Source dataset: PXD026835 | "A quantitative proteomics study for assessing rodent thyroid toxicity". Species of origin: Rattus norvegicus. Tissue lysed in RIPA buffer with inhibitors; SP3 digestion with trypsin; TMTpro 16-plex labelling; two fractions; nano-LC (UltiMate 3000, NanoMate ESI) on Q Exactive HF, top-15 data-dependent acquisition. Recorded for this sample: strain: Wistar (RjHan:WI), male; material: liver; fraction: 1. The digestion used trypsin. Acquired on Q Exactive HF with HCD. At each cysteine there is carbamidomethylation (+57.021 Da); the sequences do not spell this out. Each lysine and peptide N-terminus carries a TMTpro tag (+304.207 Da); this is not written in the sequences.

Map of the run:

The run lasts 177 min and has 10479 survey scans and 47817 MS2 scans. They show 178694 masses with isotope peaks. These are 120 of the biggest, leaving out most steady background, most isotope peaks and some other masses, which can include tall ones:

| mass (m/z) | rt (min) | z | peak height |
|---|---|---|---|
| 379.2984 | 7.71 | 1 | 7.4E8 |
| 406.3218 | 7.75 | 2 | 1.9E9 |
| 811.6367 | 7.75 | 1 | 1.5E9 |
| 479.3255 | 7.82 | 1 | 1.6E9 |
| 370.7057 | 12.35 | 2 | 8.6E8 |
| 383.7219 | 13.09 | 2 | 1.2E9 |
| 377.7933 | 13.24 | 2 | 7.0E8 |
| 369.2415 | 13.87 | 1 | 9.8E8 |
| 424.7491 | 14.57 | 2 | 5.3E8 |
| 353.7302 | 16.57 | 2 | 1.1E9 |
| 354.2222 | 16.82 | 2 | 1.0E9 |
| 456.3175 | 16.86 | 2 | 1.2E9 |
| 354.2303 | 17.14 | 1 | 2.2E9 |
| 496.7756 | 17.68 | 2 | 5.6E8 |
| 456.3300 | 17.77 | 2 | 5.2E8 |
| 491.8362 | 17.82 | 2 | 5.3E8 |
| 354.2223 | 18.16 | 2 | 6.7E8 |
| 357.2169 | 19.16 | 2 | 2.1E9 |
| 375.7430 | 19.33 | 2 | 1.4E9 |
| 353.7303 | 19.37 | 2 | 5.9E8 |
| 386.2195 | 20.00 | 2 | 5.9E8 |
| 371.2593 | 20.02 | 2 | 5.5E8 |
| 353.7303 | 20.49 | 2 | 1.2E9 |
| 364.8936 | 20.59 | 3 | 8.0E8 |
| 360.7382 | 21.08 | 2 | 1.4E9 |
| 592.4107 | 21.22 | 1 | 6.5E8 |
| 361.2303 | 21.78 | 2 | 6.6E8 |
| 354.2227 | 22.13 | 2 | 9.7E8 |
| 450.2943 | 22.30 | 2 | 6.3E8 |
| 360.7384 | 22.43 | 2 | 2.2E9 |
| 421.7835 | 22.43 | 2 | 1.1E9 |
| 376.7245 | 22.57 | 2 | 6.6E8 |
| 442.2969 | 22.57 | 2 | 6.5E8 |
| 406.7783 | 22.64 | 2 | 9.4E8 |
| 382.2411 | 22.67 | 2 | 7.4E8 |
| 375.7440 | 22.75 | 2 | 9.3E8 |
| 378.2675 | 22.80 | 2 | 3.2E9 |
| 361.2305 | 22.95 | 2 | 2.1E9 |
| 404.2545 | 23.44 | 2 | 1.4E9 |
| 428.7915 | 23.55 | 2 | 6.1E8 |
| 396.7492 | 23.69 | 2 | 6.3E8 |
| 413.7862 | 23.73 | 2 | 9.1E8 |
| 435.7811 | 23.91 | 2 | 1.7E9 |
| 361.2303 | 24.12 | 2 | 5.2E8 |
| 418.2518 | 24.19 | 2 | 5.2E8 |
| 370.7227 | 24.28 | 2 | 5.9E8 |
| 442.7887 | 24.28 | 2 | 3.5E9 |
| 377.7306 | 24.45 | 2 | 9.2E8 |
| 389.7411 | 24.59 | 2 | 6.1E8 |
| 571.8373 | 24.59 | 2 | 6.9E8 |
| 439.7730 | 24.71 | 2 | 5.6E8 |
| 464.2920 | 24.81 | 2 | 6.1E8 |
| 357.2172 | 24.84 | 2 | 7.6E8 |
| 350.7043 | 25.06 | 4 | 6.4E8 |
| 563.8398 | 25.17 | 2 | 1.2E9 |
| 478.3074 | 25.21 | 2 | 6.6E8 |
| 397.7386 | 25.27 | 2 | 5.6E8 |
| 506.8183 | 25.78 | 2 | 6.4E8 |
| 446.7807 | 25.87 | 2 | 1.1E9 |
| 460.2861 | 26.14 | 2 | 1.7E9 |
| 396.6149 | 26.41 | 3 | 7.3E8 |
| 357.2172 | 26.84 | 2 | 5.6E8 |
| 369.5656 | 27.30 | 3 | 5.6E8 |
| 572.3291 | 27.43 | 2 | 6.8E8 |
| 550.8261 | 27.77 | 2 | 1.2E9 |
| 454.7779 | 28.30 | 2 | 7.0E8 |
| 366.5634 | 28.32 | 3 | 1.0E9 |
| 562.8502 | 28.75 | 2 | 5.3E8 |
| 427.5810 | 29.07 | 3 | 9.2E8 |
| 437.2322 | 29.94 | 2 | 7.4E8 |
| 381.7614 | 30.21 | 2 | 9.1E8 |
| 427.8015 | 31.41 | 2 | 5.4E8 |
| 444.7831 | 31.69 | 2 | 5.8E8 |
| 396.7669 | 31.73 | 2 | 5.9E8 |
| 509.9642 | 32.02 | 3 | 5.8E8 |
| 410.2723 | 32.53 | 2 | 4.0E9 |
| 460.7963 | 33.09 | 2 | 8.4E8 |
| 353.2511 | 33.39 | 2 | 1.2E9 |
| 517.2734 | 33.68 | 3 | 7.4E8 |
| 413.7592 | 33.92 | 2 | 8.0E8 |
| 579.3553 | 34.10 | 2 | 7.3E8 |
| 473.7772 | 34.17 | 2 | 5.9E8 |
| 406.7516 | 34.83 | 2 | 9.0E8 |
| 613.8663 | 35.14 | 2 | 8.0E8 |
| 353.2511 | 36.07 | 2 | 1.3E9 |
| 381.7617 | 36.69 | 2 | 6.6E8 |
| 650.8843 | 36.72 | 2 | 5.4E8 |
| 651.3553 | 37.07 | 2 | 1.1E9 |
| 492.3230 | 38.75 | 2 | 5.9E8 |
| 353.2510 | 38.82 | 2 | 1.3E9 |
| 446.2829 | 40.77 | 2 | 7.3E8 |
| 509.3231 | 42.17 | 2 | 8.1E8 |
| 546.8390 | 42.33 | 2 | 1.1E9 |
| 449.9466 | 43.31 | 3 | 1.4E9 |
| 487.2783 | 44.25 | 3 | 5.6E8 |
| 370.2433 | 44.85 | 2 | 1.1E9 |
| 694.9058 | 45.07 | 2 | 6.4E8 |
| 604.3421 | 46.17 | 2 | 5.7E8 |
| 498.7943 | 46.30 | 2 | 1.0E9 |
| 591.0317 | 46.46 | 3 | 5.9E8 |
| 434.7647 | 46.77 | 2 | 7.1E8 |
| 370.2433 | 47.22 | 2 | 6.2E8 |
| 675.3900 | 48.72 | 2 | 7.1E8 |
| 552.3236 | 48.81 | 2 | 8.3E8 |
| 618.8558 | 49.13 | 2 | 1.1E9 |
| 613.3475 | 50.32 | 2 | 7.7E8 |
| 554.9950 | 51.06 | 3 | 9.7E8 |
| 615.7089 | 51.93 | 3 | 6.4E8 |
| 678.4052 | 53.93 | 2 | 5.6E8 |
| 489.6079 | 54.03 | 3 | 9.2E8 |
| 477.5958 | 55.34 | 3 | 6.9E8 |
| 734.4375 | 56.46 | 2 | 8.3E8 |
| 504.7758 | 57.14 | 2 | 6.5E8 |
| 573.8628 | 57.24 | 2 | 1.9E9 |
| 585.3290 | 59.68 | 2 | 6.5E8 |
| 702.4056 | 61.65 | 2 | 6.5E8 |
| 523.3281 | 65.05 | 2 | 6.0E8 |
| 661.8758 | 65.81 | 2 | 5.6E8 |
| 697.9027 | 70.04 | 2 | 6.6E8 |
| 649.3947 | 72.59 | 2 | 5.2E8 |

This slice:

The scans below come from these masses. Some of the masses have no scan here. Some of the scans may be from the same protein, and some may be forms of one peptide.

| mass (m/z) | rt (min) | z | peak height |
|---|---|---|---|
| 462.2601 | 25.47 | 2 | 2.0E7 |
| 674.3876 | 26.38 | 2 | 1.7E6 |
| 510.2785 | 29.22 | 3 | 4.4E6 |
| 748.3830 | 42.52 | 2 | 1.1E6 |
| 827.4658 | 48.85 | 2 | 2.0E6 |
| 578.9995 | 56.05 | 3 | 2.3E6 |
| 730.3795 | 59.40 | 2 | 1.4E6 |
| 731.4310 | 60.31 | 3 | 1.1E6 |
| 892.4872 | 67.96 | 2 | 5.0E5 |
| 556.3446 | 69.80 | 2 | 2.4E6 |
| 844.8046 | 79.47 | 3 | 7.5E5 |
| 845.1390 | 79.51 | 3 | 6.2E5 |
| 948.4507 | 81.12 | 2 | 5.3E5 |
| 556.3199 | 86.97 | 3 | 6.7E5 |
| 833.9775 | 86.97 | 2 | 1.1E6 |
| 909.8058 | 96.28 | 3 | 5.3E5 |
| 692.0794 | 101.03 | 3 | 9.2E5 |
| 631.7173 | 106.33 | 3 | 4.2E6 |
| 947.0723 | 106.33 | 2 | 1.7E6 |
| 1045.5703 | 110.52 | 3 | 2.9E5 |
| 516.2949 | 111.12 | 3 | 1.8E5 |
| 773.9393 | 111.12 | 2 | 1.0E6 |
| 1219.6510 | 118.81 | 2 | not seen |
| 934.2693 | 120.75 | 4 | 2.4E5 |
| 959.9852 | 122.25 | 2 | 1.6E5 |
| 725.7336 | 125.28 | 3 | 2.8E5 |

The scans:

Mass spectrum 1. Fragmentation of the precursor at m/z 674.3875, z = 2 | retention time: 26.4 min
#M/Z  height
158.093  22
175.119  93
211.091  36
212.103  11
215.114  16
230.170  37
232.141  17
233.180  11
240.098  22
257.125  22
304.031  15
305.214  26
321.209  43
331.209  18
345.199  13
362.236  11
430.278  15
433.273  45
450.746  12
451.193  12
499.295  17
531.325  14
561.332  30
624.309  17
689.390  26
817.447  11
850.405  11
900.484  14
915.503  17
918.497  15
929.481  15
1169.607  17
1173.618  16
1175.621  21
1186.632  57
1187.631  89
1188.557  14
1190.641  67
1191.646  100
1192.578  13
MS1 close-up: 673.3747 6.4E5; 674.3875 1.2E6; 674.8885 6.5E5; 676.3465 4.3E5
What each peak is: 175.119 [y1 +R] | 232.141 [y2 +G] | 331.209 [y3 +V] | 430.278 [y4 +V] | 531.325 [y5 +T] | 915.503 [y8 +QQQ] | 433.273 [b1 +Q] | 561.332 [b2 +Q] | 689.390 [b3 +Q] | 817.447 [b4 +Q] | 918.497 [b5 +T] | 158.093 [y1-NH3] | 215.114 [y2-NH3] | 900.484 [b5-H2O] | 305.214 [intact tag]
Candidates:
  QQQQTVVGR	99%
Source protein: Receptor (chemosensory) transporter protein 4 (Rtp4, A0ABK0KWB4)

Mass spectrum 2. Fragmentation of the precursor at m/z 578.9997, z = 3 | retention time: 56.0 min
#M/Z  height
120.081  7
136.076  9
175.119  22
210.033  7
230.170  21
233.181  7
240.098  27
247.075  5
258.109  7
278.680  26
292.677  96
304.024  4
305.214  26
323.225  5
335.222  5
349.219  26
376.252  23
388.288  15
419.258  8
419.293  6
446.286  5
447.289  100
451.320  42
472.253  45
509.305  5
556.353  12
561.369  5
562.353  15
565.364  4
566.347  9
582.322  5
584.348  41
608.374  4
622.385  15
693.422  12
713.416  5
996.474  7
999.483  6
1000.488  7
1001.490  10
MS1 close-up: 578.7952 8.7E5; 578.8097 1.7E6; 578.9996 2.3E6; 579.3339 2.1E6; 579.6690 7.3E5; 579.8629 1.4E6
What each peak is: 451.320 [y1 +K] | 565.364 [y2 +N] | 622.385 [y3 +G] | 693.422 [y4 +A] | 376.252 [b1 +A] | 447.289 [b2 +A] | 584.348 [b3 +H] | 292.677 [b3(2+)] | 349.219 [b4(2+) +L] | 472.253 [b6(2+) +MD] | 419.293 [a2] | 556.353 [a3] | 247.075 [internal MD] | 305.214 [intact tag]
Candidates:
  AAHLMDVAGNK	99%
Source protein: Acyl-CoA dehydrogenase family, member 10 (Acad10, A0ABZ3NNP8)

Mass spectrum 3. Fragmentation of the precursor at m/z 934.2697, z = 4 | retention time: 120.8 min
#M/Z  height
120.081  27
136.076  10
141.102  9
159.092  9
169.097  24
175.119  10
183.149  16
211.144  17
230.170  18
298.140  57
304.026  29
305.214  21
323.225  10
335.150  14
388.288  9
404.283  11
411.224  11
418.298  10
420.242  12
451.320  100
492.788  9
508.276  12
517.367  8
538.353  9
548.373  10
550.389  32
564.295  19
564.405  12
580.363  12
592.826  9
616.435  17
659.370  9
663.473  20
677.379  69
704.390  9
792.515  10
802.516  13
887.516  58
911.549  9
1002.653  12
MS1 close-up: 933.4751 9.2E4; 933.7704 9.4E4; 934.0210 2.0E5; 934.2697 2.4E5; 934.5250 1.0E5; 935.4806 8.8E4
What each peak is: no ion series assigned
Candidates: unassigned

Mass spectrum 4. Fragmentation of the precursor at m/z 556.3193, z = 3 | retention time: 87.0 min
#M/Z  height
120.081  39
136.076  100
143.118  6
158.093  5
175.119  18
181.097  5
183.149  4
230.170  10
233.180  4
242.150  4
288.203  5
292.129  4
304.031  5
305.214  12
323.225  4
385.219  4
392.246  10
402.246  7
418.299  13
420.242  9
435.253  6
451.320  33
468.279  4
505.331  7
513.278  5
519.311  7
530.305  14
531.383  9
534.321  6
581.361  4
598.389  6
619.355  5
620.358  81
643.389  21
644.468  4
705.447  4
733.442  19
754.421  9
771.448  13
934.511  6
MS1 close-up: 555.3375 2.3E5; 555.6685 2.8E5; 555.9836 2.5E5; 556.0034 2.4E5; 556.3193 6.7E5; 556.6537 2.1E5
What each peak is: 175.119 [y1 +R] | 288.203 [y2 +L] | 402.246 [y3 +N] | 530.305 [y4 +Q] | 643.389 [y5 +L] | 771.448 [y6 +Q] | 934.511 [y7 +Y] | 392.246 [b1 +S] | 505.331 [b2 +L] | 620.358 [b3 +D] | 733.442 [b4 +I] | 158.093 [y1-NH3] | 385.219 [y3-NH3] | 513.278 [y4-NH3] | 754.421 [y6-NH3] | 705.447 [a4] | 242.150 [internal QL] | 292.129 [internal YQ] | 136.076 [Imm-Y] | 305.214 [intact tag]
Candidates:
  SLDIYQLQNLR	99%
Source protein: Carotenoid-cleaving dioxygenase, mitochondrial (Q7TP70)

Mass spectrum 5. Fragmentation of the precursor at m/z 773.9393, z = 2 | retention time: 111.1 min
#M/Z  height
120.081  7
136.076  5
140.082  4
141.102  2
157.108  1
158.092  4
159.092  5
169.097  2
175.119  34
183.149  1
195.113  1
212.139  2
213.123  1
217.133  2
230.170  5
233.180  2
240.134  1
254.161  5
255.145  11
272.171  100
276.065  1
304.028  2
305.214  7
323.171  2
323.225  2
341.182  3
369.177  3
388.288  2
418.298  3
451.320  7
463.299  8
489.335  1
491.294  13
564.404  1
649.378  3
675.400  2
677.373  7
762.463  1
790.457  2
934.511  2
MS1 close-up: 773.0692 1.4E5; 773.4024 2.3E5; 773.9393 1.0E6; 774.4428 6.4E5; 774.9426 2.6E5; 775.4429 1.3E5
What each peak is: 175.119 [y1 +R] | 272.171 [y2 +P] | 491.294 [b1 +W] | 677.373 [b2 +W] | 790.457 [b3 +I] | 934.511 [b5 +SG] | 157.108 [y1-H2O] | 158.092 [y1-NH3] | 254.161 [y2-H2O] | 255.145 [y2-NH3] | 463.299 [a1] | 649.378 [a2] | 762.463 [a3] | 159.092 [Imm-W] | 305.214 [intact tag]
Candidates:
  WWISGILDPR	99%
Source protein: Acyl-CoA dehydrogenase family, member 10 (Acad10, A0ABZ3NNP8)

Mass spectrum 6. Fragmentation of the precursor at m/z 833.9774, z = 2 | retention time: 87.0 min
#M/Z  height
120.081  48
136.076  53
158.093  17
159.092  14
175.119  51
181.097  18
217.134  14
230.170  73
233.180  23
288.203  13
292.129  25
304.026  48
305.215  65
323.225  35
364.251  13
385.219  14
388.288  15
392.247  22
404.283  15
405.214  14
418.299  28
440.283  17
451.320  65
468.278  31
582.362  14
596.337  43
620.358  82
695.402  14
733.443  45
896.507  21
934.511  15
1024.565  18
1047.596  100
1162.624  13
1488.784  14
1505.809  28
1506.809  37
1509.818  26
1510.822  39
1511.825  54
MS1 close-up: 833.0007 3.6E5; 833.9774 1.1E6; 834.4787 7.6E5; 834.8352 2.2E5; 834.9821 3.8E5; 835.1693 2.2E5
Same neutral mass as scan 4, at another charge and at about the same time. Recurring here: that scan's b1, b3, b4, y1, y2 and y7.
What each peak is: 175.119 [y1 +R] | 288.203 [y2 +L] | 934.511 [y7] | 1047.596 [y8 +I] | 1162.624 [y9 +D] | 392.247 [b1 +S] | 620.358 [b3 +LD] | 733.443 [b4 +I] | 896.507 [b5 +Y] | 1024.565 [b6 +Q] | 158.093 [y1-NH3] | 385.219 [y3-NH3] | 364.251 [a1] | 405.214 [internal IYQ] | 136.076 [Imm-Y] | 305.215 [intact tag]
Candidates:
  SLDIYQLQNLR	99%
Source protein: Carotenoid-cleaving dioxygenase, mitochondrial (Q7TP70)

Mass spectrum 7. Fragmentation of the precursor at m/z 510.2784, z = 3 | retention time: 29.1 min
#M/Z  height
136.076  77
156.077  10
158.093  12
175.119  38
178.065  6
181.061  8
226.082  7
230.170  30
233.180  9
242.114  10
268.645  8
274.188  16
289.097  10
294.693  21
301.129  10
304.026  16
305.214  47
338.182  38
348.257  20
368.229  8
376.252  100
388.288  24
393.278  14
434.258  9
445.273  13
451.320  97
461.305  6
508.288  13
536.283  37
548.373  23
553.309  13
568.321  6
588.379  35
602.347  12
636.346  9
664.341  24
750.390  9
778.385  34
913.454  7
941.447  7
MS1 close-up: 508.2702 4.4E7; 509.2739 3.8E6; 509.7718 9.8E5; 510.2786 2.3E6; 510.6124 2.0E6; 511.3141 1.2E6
What each peak is: 451.320 [y1 +K] | 588.379 [y2 +H] | 294.693 [y2(2+)] | 376.252 [b1 +A] | 536.283 [b2 +C] | 664.341 [b3 +Q] | 778.385 [b4 +N] | 941.447 [b5 +Y] | 348.257 [a1] | 508.288 [a2] | 636.346 [a3] | 750.390 [a4] | 913.454 [a5] | 289.097 [internal CQ] | 301.129 [internal YH] | 136.076 [Imm-Y] | 305.214 [intact tag]
Candidates:
  ACQNYHK	99%
Source protein: Phosphatidylcholine transfer protein (Pctp, P53809)

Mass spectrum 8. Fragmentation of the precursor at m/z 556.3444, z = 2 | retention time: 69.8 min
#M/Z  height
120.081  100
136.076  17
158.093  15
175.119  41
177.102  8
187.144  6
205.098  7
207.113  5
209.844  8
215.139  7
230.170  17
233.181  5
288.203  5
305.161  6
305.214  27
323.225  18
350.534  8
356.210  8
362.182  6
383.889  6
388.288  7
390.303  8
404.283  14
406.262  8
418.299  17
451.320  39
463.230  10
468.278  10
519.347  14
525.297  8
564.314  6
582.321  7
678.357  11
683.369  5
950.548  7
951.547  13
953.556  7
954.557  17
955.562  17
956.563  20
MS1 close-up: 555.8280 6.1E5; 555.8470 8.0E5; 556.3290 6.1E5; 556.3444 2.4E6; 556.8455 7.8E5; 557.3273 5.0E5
What each peak is: 175.119 [y1 +R] | 418.299 [b1 +I] | 519.347 [b2 +T] | 158.093 [y1-NH3] | 305.161 [y2-NH3] | 362.182 [y3-NH3] | 463.230 [y4-NH3] | 390.303 [a1] | 120.081 [Imm-F] | 305.214 [intact tag]
Candidates:
  ITITGFR	90%
Source protein: Nodal modulator 1 (Nomo1, D3ZSA9)

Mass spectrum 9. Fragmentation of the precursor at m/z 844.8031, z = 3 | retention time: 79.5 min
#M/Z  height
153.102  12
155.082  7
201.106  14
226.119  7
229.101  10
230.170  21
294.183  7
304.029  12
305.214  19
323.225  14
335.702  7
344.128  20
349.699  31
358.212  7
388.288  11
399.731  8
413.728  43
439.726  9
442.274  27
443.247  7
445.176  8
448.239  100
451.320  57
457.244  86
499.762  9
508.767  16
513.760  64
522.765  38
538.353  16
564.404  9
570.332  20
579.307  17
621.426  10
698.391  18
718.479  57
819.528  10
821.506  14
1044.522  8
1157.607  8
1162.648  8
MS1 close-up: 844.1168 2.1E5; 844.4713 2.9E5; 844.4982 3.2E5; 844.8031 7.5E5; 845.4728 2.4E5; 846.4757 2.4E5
What each peak is: 451.320 [y1 +K] | 564.404 [y2 +I] | 621.426 [y3 +G] | 718.479 [y4 +P] | 819.528 [y5 +T] | 1162.648 [y8 +PMD] | 442.274 [b1 +H] | 570.332 [b2 +Q] | 698.391 [b3 +Q] | 349.699 [b3(2+)] | 413.728 [b4(2+) +Q] | 457.244 [b5(2+) +S] | 1044.522 [b6 +M] | 522.765 [b6(2+)] | 1157.607 [b7 +L] | 579.307 [b7(2+)] | 448.239 [b5-H2O(2+)] | 513.760 [b6-H2O(2+)] | 155.082 [internal PG] | 201.106 [internal PM-CO] | 229.101 [internal PM] | 344.128 [internal PMD] | 445.176 [internal PMDT] | 305.214 [intact tag]
Candidates:
  HQQQSMLLVPMDTPGIK isolated at M+1	99%
Source protein: Acyl-CoA dehydrogenase family, member 10 (Acad10, A0ABZ3NNP8)

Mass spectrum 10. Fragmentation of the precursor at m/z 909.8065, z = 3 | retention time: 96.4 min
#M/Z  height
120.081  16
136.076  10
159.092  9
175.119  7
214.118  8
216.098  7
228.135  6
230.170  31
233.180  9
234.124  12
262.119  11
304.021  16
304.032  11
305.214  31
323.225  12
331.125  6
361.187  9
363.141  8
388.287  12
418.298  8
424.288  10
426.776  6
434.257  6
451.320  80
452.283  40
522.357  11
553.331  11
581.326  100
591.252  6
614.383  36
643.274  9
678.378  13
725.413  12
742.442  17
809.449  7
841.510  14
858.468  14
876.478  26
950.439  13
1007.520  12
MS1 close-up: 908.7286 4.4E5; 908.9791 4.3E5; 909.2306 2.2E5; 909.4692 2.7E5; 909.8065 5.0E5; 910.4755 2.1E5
What each peak is: 451.320 [y1 +K] | 614.383 [y2 +Y] | 742.442 [y3 +Q] | 841.510 [y4 +V] | 452.283 [b1 +F] | 581.326 [b2 +E] | 678.378 [b3 +P] | 876.478 [b5 +PT] | 1007.520 [b6 +M] | 725.413 [y3-NH3] | 858.468 [b5-H2O] | 424.288 [a1] | 553.331 [a2] | 214.118 [internal VN] | 216.098 [internal NT] | 228.135 [internal VQ] | 234.124 [internal NF-CO] | 262.119 [internal NF] | 331.125 [internal TDN] | 361.187 [internal VNF] | 643.274 [internal PPTMTD] | 120.081 [Imm-F] | 136.076 [Imm-Y] | 305.214 [intact tag]
Candidates:
  FEPPTMTDNTSVNFVQYK isolated at M+1	99%
Source protein: Carotenoid-cleaving dioxygenase, mitochondrial (Q7TP70)

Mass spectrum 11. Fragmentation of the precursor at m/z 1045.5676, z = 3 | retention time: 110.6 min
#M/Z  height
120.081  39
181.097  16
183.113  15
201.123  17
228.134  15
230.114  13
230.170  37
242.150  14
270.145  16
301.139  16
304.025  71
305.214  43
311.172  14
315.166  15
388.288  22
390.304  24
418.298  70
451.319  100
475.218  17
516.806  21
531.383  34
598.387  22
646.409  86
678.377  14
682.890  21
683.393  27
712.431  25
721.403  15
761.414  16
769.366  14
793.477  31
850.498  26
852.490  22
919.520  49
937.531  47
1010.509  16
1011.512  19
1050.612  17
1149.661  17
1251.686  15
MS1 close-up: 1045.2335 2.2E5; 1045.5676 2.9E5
What each peak is: 418.298 [b1 +L] | 531.383 [b2 +L] | 646.409 [b3 +D] | 793.477 [b4 +F] | 850.498 [b5 +G] | 937.531 [b6 +S] | 1050.612 [b7 +L] | 1251.686 [b9 +SN] | 919.520 [b6-H2O] | 390.304 [a1] | 315.166 [internal LSN] | 120.081 [Imm-F] | 305.214 [intact tag]
Candidates:
  LLDFGSLSNLQVTQPTVGM[Oxidation]NFKT	80%
Source protein: Small ribosomal subunit protein eS17 (Rps17, P04644), if the peptide is right

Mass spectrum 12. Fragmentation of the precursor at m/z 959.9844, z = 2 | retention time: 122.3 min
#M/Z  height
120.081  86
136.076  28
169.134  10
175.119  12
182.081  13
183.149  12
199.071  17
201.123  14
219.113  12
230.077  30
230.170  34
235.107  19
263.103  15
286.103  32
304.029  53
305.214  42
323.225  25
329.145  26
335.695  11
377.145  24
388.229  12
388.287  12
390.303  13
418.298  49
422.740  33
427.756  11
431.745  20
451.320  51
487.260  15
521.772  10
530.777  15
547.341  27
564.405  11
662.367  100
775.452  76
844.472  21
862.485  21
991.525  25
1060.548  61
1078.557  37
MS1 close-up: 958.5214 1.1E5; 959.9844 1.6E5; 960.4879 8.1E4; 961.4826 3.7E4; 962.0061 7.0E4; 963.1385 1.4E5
What each peak is: 182.081 [y1 +Y] | 418.298 [b1 +L] | 547.341 [b2 +E] | 662.367 [b3 +D] | 775.452 [b4 +L] | 862.485 [b5 +S] | 991.525 [b6 +E] | 1078.557 [b7 +S] | 235.107 [y2-H2O] | 844.472 [b5-H2O] | 1060.548 [b7-H2O] | 390.303 [a1] | 201.123 [internal LS] | 219.113 [internal FA] | 230.077 [internal ND] | 263.103 [internal DF] | 329.145 [internal VND] | 377.145 [internal NDF] | 120.081 [Imm-F] | 136.076 [Imm-Y] | 305.214 [intact tag]
Candidates:
  LEDLSESIVNDFAY	99%
Source protein: Transmembrane emp24 domain-containing protein 10 (Tmed10, Q63584)

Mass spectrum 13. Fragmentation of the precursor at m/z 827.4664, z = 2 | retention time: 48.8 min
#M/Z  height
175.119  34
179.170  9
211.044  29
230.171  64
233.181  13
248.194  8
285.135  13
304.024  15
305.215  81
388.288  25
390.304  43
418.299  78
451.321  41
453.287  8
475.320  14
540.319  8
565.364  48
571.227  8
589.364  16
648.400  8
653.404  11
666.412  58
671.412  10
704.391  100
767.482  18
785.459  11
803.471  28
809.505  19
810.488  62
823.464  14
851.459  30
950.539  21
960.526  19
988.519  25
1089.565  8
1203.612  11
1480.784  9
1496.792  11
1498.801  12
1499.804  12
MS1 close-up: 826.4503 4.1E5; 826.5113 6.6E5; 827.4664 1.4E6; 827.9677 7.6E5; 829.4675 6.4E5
What each peak is: 451.321 [y1 +K] | 565.364 [y2 +N] | 666.412 [y3 +T] | 803.471 [y4 +H] | 950.539 [y5 +F] | 418.299 [b1 +L] | 475.320 [b2 +G] | 589.364 [b3 +N] | 704.391 [b4 +D] | 851.459 [b5 +F] | 988.519 [b6 +H] | 1089.565 [b7 +T] | 1203.612 [b8 +N] | 648.400 [y3-H2O] | 785.459 [y4-H2O] | 390.304 [a1] | 823.464 [a5] | 960.526 [a6] | 285.135 [internal FH] | 305.215 [intact tag]
Candidates:
  LGNDFHTNK	99%
Source protein: Small ribosomal subunit protein eS17 (Rps17, P04644)

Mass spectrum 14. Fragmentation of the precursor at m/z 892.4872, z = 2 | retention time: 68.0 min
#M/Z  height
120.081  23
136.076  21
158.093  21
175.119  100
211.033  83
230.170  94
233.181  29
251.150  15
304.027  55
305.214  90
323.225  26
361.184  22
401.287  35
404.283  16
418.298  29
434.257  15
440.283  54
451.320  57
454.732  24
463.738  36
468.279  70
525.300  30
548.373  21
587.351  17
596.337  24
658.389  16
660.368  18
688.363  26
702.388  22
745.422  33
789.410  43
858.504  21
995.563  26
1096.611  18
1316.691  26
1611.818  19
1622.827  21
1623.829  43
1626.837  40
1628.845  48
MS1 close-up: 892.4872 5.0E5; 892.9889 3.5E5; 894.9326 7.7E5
What each peak is: 175.119 [y1 +R] | 401.287 [y3 +LL] | 587.351 [y5 +GE] | 658.389 [y6 +A] | 745.422 [y7 +S] | 858.504 [y8 +L] | 995.563 [y9 +H] | 1096.611 [y10 +T] | 1316.691 [y12 +GY] | 468.279 [b1 +Y] | 525.300 [b2 +G] | 688.363 [b3 +Y] | 789.410 [b4 +T] | 158.093 [y1-NH3] | 440.283 [a1] | 660.368 [a3] | 251.150 [internal HL] | 136.076 [Imm-Y] | 305.214 [intact tag]
Candidates:
  YGYTHLSAGELLR	99%
Source protein: UMP-CMP kinase (Cmpk1, Q4KM73)

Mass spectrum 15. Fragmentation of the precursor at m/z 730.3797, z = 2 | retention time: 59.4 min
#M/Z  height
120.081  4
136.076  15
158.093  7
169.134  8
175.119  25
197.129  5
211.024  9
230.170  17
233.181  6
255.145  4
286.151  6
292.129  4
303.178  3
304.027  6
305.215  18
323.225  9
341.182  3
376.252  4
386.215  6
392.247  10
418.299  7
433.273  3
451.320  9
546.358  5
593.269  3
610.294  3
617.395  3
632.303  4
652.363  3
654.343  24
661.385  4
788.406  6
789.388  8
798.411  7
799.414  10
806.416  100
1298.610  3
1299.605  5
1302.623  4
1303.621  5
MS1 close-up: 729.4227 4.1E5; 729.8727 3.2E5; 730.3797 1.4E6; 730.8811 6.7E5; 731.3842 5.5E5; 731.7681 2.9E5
What each peak is: 175.119 [y1 +R] | 303.178 [y2 +Q] | 610.294 [y5 +GSY] | 806.416 [y7 +PV] | 392.247 [b1 +S] | 654.343 [b3 +FD] | 158.093 [y1-NH3] | 286.151 [y2-NH3] | 593.269 [y5-NH3] | 788.406 [y7-H2O] | 789.388 [y7-NH3] | 169.134 [internal PV-CO] | 197.129 [internal PV] | 292.129 [internal YQ] | 341.182 [internal PVGS] | 632.303 [internal PVGSYQ] | 120.081 [Imm-F] | 136.076 [Imm-Y] | 305.215 [intact tag]
Candidates:
  SFDPVGSYQR	99%
Source protein: Proteasome subunit beta type-1 (Psmb1, P18421)

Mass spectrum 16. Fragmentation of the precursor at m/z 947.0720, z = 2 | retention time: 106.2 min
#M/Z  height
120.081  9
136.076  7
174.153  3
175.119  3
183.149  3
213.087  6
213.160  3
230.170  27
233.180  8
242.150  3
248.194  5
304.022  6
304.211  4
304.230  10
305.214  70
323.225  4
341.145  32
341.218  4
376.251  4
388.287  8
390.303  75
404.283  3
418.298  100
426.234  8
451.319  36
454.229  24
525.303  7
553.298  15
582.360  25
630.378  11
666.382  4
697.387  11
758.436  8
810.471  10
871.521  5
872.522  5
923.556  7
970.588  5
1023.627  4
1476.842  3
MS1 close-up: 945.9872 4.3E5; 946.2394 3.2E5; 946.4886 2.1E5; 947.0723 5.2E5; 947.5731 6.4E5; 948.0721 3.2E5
What each peak is: 451.319 [y1 +K] | 582.360 [y2 +M] | 697.387 [y3 +D] | 810.471 [y4 +L] | 923.556 [y5 +I] | 418.298 [b1 +I] | 630.378 [b3 +PD] | 758.436 [b4 +Q] | 871.521 [b5 +L] | 970.588 [b6 +V] | 390.303 [a1] | 213.087 [internal PD] | 213.160 [internal LV] | 242.150 [internal QL] | 341.145 [internal PDQ] | 341.218 [internal QLV] | 454.229 [internal PDQL] | 553.298 [internal PDQLV] | 666.382 [internal PDQLVI] | 305.214 [intact tag] | 872.522 [b5 13C]
Candidates:
  IPDQLVILDMK	99%
Source protein: Transmembrane emp24 domain-containing protein 10 (Tmed10, Q63584)

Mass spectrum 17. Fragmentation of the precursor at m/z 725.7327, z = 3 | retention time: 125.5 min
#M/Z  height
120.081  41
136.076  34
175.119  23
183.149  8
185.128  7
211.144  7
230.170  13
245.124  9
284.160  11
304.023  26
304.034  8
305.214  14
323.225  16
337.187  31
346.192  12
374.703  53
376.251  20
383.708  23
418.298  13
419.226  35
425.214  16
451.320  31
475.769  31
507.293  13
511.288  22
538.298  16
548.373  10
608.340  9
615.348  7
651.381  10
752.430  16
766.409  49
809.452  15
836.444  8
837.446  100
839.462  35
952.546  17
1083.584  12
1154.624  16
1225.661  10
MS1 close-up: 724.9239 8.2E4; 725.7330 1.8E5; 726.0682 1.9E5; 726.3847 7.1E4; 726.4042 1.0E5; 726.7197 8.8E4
What each peak is: 175.119 [y1 +R] | 425.214 [y3 +YS] | 538.298 [y4 +L] | 651.381 [y5 +I] | 752.430 [y6 +T] | 839.462 [y7 +S] | 952.546 [y8 +L] | 1083.584 [y9 +M] | 1154.624 [y10 +A] | 1225.661 [y11 +A] | 376.251 [b1 +A] | 507.293 [b2 +M] | 608.340 [b3 +T] | 766.409 [b5 +TG] | 837.446 [b6 +A] | 245.124 [y2-NH3] | 809.452 [a6] | 185.128 [internal AI] | 136.076 [Imm-Y] | 305.214 [intact tag]
Candidates:
  AMTTGAIAAMLSTILYSR	99%
Source protein: Proteasome subunit beta type-1 (Psmb1, P18421)

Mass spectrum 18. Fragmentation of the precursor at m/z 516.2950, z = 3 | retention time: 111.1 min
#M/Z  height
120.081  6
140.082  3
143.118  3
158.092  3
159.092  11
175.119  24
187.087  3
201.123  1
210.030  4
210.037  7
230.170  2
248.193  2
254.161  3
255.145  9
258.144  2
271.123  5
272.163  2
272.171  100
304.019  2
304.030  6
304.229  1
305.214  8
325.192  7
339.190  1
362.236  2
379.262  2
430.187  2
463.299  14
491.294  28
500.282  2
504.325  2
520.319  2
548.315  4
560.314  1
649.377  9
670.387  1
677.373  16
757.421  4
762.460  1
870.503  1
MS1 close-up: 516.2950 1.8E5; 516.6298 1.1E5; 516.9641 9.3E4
The same neutral mass as scan 5, at another charge and at about the same time. Shared peaks include that scan's b1, b2, y1 and y2.
What each peak is: 175.119 [y1 +R] | 272.171 [y2 +P] | 500.282 [y4 +LD] | 670.387 [y6 +GI] | 757.421 [y7 +S] | 870.503 [y8 +I] | 491.294 [b1 +W] | 677.373 [b2 +W] | 158.092 [y1-NH3] | 254.161 [y2-H2O] | 255.145 [y2-NH3] | 463.299 [a1] | 649.377 [a2] | 762.460 [a3] | 201.123 [internal IS] | 258.144 [internal ISG] | 159.092 [Imm-W] | 305.214 [intact tag]
Candidates:
  WWISGILDPR	99%
Source protein: Acyl-CoA dehydrogenase family, member 10 (Acad10, A0ABZ3NNP8)

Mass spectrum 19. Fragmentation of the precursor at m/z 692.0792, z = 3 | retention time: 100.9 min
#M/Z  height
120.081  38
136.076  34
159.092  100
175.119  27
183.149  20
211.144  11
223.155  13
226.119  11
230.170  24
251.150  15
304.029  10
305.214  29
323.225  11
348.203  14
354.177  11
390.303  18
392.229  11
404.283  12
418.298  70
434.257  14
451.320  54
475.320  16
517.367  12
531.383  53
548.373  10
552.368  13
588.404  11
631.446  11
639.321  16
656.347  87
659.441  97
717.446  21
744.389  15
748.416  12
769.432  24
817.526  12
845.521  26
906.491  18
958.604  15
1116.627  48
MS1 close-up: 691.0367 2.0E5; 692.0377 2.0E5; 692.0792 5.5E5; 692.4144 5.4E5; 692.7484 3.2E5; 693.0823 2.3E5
What each peak is: 175.119 [y1 +R] | 656.347 [y5] | 769.432 [y6 +L] | 906.491 [y7 +H] | 1116.627 [y9 +PL] | 418.298 [b1 +L] | 531.383 [b2 +I] | 659.441 [b3 +Q] | 845.521 [b4 +W] | 958.604 [b5 +L] | 639.321 [y5-NH3] | 390.303 [a1] | 631.446 [a3] | 817.526 [a4] | 183.149 [internal LP-CO] | 211.144 [internal LP] | 223.155 [internal LH-CO] | 226.119 [internal PQ] | 251.150 [internal LH] | 348.203 [internal PLH] | 354.177 [internal PQQ] | 159.092 [Imm-W] | 305.214 [intact tag]
Candidates:
  LIQWLPLHLPQQQR	99%
Source protein: Acyl-CoA dehydrogenase family, member 10 (Acad10, A0ABZ3NNP8)

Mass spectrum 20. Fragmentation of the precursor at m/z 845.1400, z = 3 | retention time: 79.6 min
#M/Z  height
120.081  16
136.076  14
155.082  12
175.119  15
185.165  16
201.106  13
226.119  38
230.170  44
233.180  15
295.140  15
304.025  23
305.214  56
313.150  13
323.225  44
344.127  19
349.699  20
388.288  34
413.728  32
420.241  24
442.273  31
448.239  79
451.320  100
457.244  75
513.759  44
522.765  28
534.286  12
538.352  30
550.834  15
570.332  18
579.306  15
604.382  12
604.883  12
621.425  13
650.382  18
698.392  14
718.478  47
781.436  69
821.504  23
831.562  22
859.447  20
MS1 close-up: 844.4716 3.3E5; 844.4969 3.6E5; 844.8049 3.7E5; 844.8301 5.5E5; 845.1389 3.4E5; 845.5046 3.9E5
What each peak is: 451.320 [y1 +K] | 621.425 [y3 +GI] | 718.478 [y4 +P] | 442.273 [b1 +H] | 570.332 [b2 +Q] | 698.392 [b3 +Q] | 349.699 [b3(2+)] | 413.728 [b4(2+) +Q] | 457.244 [b5(2+) +S] | 522.765 [b6(2+) +M] | 579.306 [b7(2+) +L] | 448.239 [b5-H2O(2+)] | 513.759 [b6-H2O(2+)] | 155.082 [internal PG] | 344.127 [internal PMD] | 305.214 [intact tag]
Candidates:
  HQQQSMLLVPMDTPGIK isolated at M+2	99%
Source protein: Acyl-CoA dehydrogenase family, member 10 (Acad10, A0ABZ3NNP8)

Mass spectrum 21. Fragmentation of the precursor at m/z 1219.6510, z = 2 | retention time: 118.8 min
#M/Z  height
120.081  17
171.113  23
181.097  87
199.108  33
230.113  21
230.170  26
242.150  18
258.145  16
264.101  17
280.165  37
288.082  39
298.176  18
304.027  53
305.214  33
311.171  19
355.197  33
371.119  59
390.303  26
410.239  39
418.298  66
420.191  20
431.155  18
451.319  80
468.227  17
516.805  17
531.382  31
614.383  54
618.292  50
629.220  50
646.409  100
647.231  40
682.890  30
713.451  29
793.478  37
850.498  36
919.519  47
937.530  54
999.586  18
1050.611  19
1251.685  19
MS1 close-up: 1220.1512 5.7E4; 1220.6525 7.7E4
What each peak is: 264.101 [y2 +MN] | 420.191 [y4 +VG] | 618.292 [y6 +PT] | 418.298 [b1 +L] | 531.382 [b2 +L] | 646.409 [b3 +D] | 793.478 [b4 +F] | 850.498 [b5 +G] | 937.530 [b6 +S] | 1050.611 [b7 +L] | 1251.685 [b9 +SN] | 919.519 [b6-H2O] | 390.303 [a1] | 258.145 [internal GSL] | 280.165 [internal PTV-H2O] | 298.176 [internal PTV] | 355.197 [internal PTVG] | 120.081 [Imm-F] | 305.214 [intact tag]
Candidates:
  LLDFGSLSNLQVTQPTVGMN	99%
Source protein: Small ribosomal subunit protein eS17 (Rps17, P04644)

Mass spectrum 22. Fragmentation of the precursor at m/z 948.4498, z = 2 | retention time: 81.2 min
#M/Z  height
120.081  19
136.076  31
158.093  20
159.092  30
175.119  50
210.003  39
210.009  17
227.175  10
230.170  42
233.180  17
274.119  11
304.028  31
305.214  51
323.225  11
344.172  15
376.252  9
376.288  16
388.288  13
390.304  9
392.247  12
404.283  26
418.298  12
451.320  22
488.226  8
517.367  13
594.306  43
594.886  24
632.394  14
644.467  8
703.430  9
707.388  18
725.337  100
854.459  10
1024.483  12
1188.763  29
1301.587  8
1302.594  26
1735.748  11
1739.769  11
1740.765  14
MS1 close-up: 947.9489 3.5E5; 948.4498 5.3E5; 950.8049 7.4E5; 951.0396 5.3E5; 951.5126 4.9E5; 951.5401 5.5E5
What each peak is: 175.119 [y1 +R] | 725.337 [y6] | 1301.587 [y11] | 392.247 [b1 +S] | 594.306 [b3 +SD] | 707.388 [b4 +L] | 854.459 [b5 +F] | 158.093 [y1-NH3] | 344.172 [y2-NH3] | 488.226 [y4-NH3] | 274.119 [internal SW] | 120.081 [Imm-F] | 136.076 [Imm-Y] | 159.092 [Imm-W] | 305.214 [intact tag] | 1302.594 [y11 13C]
Candidates:
  SSDLFNSDGYGSWR isolated at M+1	90%
Source protein: C3 and PZP-like, alpha-2-macroglobulin domain containing 8 (Mug6, A0A8I6AMC9)

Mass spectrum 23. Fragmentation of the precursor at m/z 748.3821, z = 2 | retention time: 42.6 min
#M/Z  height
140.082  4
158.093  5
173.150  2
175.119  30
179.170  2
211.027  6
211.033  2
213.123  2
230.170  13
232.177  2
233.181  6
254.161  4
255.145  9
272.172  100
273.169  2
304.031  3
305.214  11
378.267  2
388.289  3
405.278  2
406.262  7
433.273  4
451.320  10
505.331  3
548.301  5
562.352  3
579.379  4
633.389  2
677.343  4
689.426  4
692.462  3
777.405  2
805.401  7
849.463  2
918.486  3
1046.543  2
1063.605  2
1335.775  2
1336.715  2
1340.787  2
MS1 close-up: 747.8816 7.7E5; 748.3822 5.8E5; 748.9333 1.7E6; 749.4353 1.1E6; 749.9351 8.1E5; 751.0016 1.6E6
What each peak is: 175.119 [y1 +R] | 272.172 [y2 +P] | 406.262 [b1 +T] | 505.331 [b2 +V] | 562.352 [b3 +G] | 633.389 [b4 +A] | 849.463 [b6 +TD] | 158.093 [y1-NH3] | 254.161 [y2-H2O] | 255.145 [y2-NH3] | 378.267 [a1] | 305.214 [intact tag]
Candidates:
  TVGATDCVDPR isolated at M+1	99%
Source protein: Alcohol dehydrogenase 1 (Adh1c, A0A0G2JW98)

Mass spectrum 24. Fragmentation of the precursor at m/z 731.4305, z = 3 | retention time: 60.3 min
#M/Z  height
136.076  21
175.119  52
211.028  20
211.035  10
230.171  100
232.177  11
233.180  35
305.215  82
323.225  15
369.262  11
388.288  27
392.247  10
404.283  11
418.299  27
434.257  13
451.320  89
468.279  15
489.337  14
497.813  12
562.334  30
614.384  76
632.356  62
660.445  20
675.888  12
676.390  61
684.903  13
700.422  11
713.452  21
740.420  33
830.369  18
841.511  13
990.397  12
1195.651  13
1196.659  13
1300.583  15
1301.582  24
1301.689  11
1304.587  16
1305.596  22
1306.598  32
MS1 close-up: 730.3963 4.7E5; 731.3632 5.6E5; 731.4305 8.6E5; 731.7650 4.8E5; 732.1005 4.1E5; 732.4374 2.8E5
What each peak is: 451.320 [y1 +K] | 614.384 [y2 +Y] | 713.452 [y3 +V] | 841.511 [y4 +Q] | 369.262 [b1(2+) +K] | 497.813 [b4(2+) +AGE] | 562.334 [b5(2+) +E] | 676.390 [b7(2+) +LD] | 740.420 [b8(2+) +Q] | 136.076 [Imm-Y] | 305.215 [intact tag]
Candidates:
  KAGEELDQVYK	99%
Source protein: Carotenoid-cleaving dioxygenase, mitochondrial (Q7TP70)

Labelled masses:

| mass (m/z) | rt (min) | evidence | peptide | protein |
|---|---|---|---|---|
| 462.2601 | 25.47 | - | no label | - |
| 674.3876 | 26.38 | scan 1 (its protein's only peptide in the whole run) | QQQQTVVGR | Rtp4 (rests on one peptide) |
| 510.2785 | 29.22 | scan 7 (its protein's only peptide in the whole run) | ACQNYHK | Pctp (rests on one peptide) |
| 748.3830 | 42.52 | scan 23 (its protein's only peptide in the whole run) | TVGATDCVDPR isolated at M+1 | Adh1c (rests on one peptide) |
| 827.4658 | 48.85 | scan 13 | LGNDFHTNK | Rps17 |
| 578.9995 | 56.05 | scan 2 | AAHLMDVAGNK | Acad10 |
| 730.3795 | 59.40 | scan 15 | SFDPVGSYQR | Psmb1 |
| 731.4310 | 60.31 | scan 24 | KAGEELDQVYK | Carotenoid-cleaving dioxygenase, mitochondrial (Q7TP70) |
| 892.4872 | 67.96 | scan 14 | YGYTHLSAGELLR | Cmpk1 |
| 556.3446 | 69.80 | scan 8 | ITITGFR | Nomo1 |
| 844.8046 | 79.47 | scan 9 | HQQQSMLLVPMDTPGIK isolated at M+1 | Acad10 |
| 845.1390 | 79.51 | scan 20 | HQQQSMLLVPMDTPGIK isolated at M+2 | Acad10 |
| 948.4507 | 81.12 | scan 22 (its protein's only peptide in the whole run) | SSDLFNSDGYGSWR isolated at M+1 | Mug6 (rests on one peptide) |
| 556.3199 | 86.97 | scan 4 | SLDIYQLQNLR | Carotenoid-cleaving dioxygenase, mitochondrial (Q7TP70) |
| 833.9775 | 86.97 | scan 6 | SLDIYQLQNLR | Carotenoid-cleaving dioxygenase, mitochondrial (Q7TP70) |
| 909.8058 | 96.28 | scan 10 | FEPPTMTDNTSVNFVQYK isolated at M+1 | Carotenoid-cleaving dioxygenase, mitochondrial (Q7TP70) |
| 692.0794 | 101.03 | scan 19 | LIQWLPLHLPQQQR | Acad10 |
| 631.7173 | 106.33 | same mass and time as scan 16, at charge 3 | IPDQLVILDMK | Tmed10 |
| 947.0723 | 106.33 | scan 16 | IPDQLVILDMK | Tmed10 |
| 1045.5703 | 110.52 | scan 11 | LLDFGSLSNLQVTQPTVGM[Oxidation]NFKT (uncertain) | Rps17, if the peptide is right |
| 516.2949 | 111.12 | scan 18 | WWISGILDPR | Acad10 |
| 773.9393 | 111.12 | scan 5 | WWISGILDPR | Acad10 |
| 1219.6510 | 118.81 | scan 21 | LLDFGSLSNLQVTQPTVGMN | Rps17 |
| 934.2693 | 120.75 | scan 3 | no label | - |
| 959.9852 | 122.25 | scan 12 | LEDLSESIVNDFAY | Tmed10 |
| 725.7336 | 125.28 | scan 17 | AMTTGAIAAMLSTILYSR | Psmb1 |

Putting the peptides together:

- Scans 2, 5, 9, 18, 19 and 20: 4 peptides of Acyl-CoA dehydrogenase family, member 10 (Acad10, A0ABZ3NNP8). These scans cover residues 443-456, 825-834, 851-867 and 977-987 of its 1100 residues.
- Scans 4, 6, 10 and 24: 3 peptides of Carotenoid-cleaving dioxygenase, mitochondrial (Q7TP70). These scans cover residues 197-214 and 277-298 of its 481 residues.
- Scans 12 and 16: 2 peptides of Transmembrane emp24 domain-containing protein 10 (Tmed10, Q63584). These scans cover residues 117-127 and 154-167 of its 219 residues.
- Scans 13 and 21: 2 peptides of Small ribosomal subunit protein eS17 (Rps17, P04644). These scans cover residues 24-32 and 108-127 of its 135 residues. Scan 11 may belong here too.
- Scans 15 and 17: 2 peptides of Proteasome subunit beta type-1 (Psmb1, P18421). These scans cover residues 109-126 and 150-159 of its 240 residues.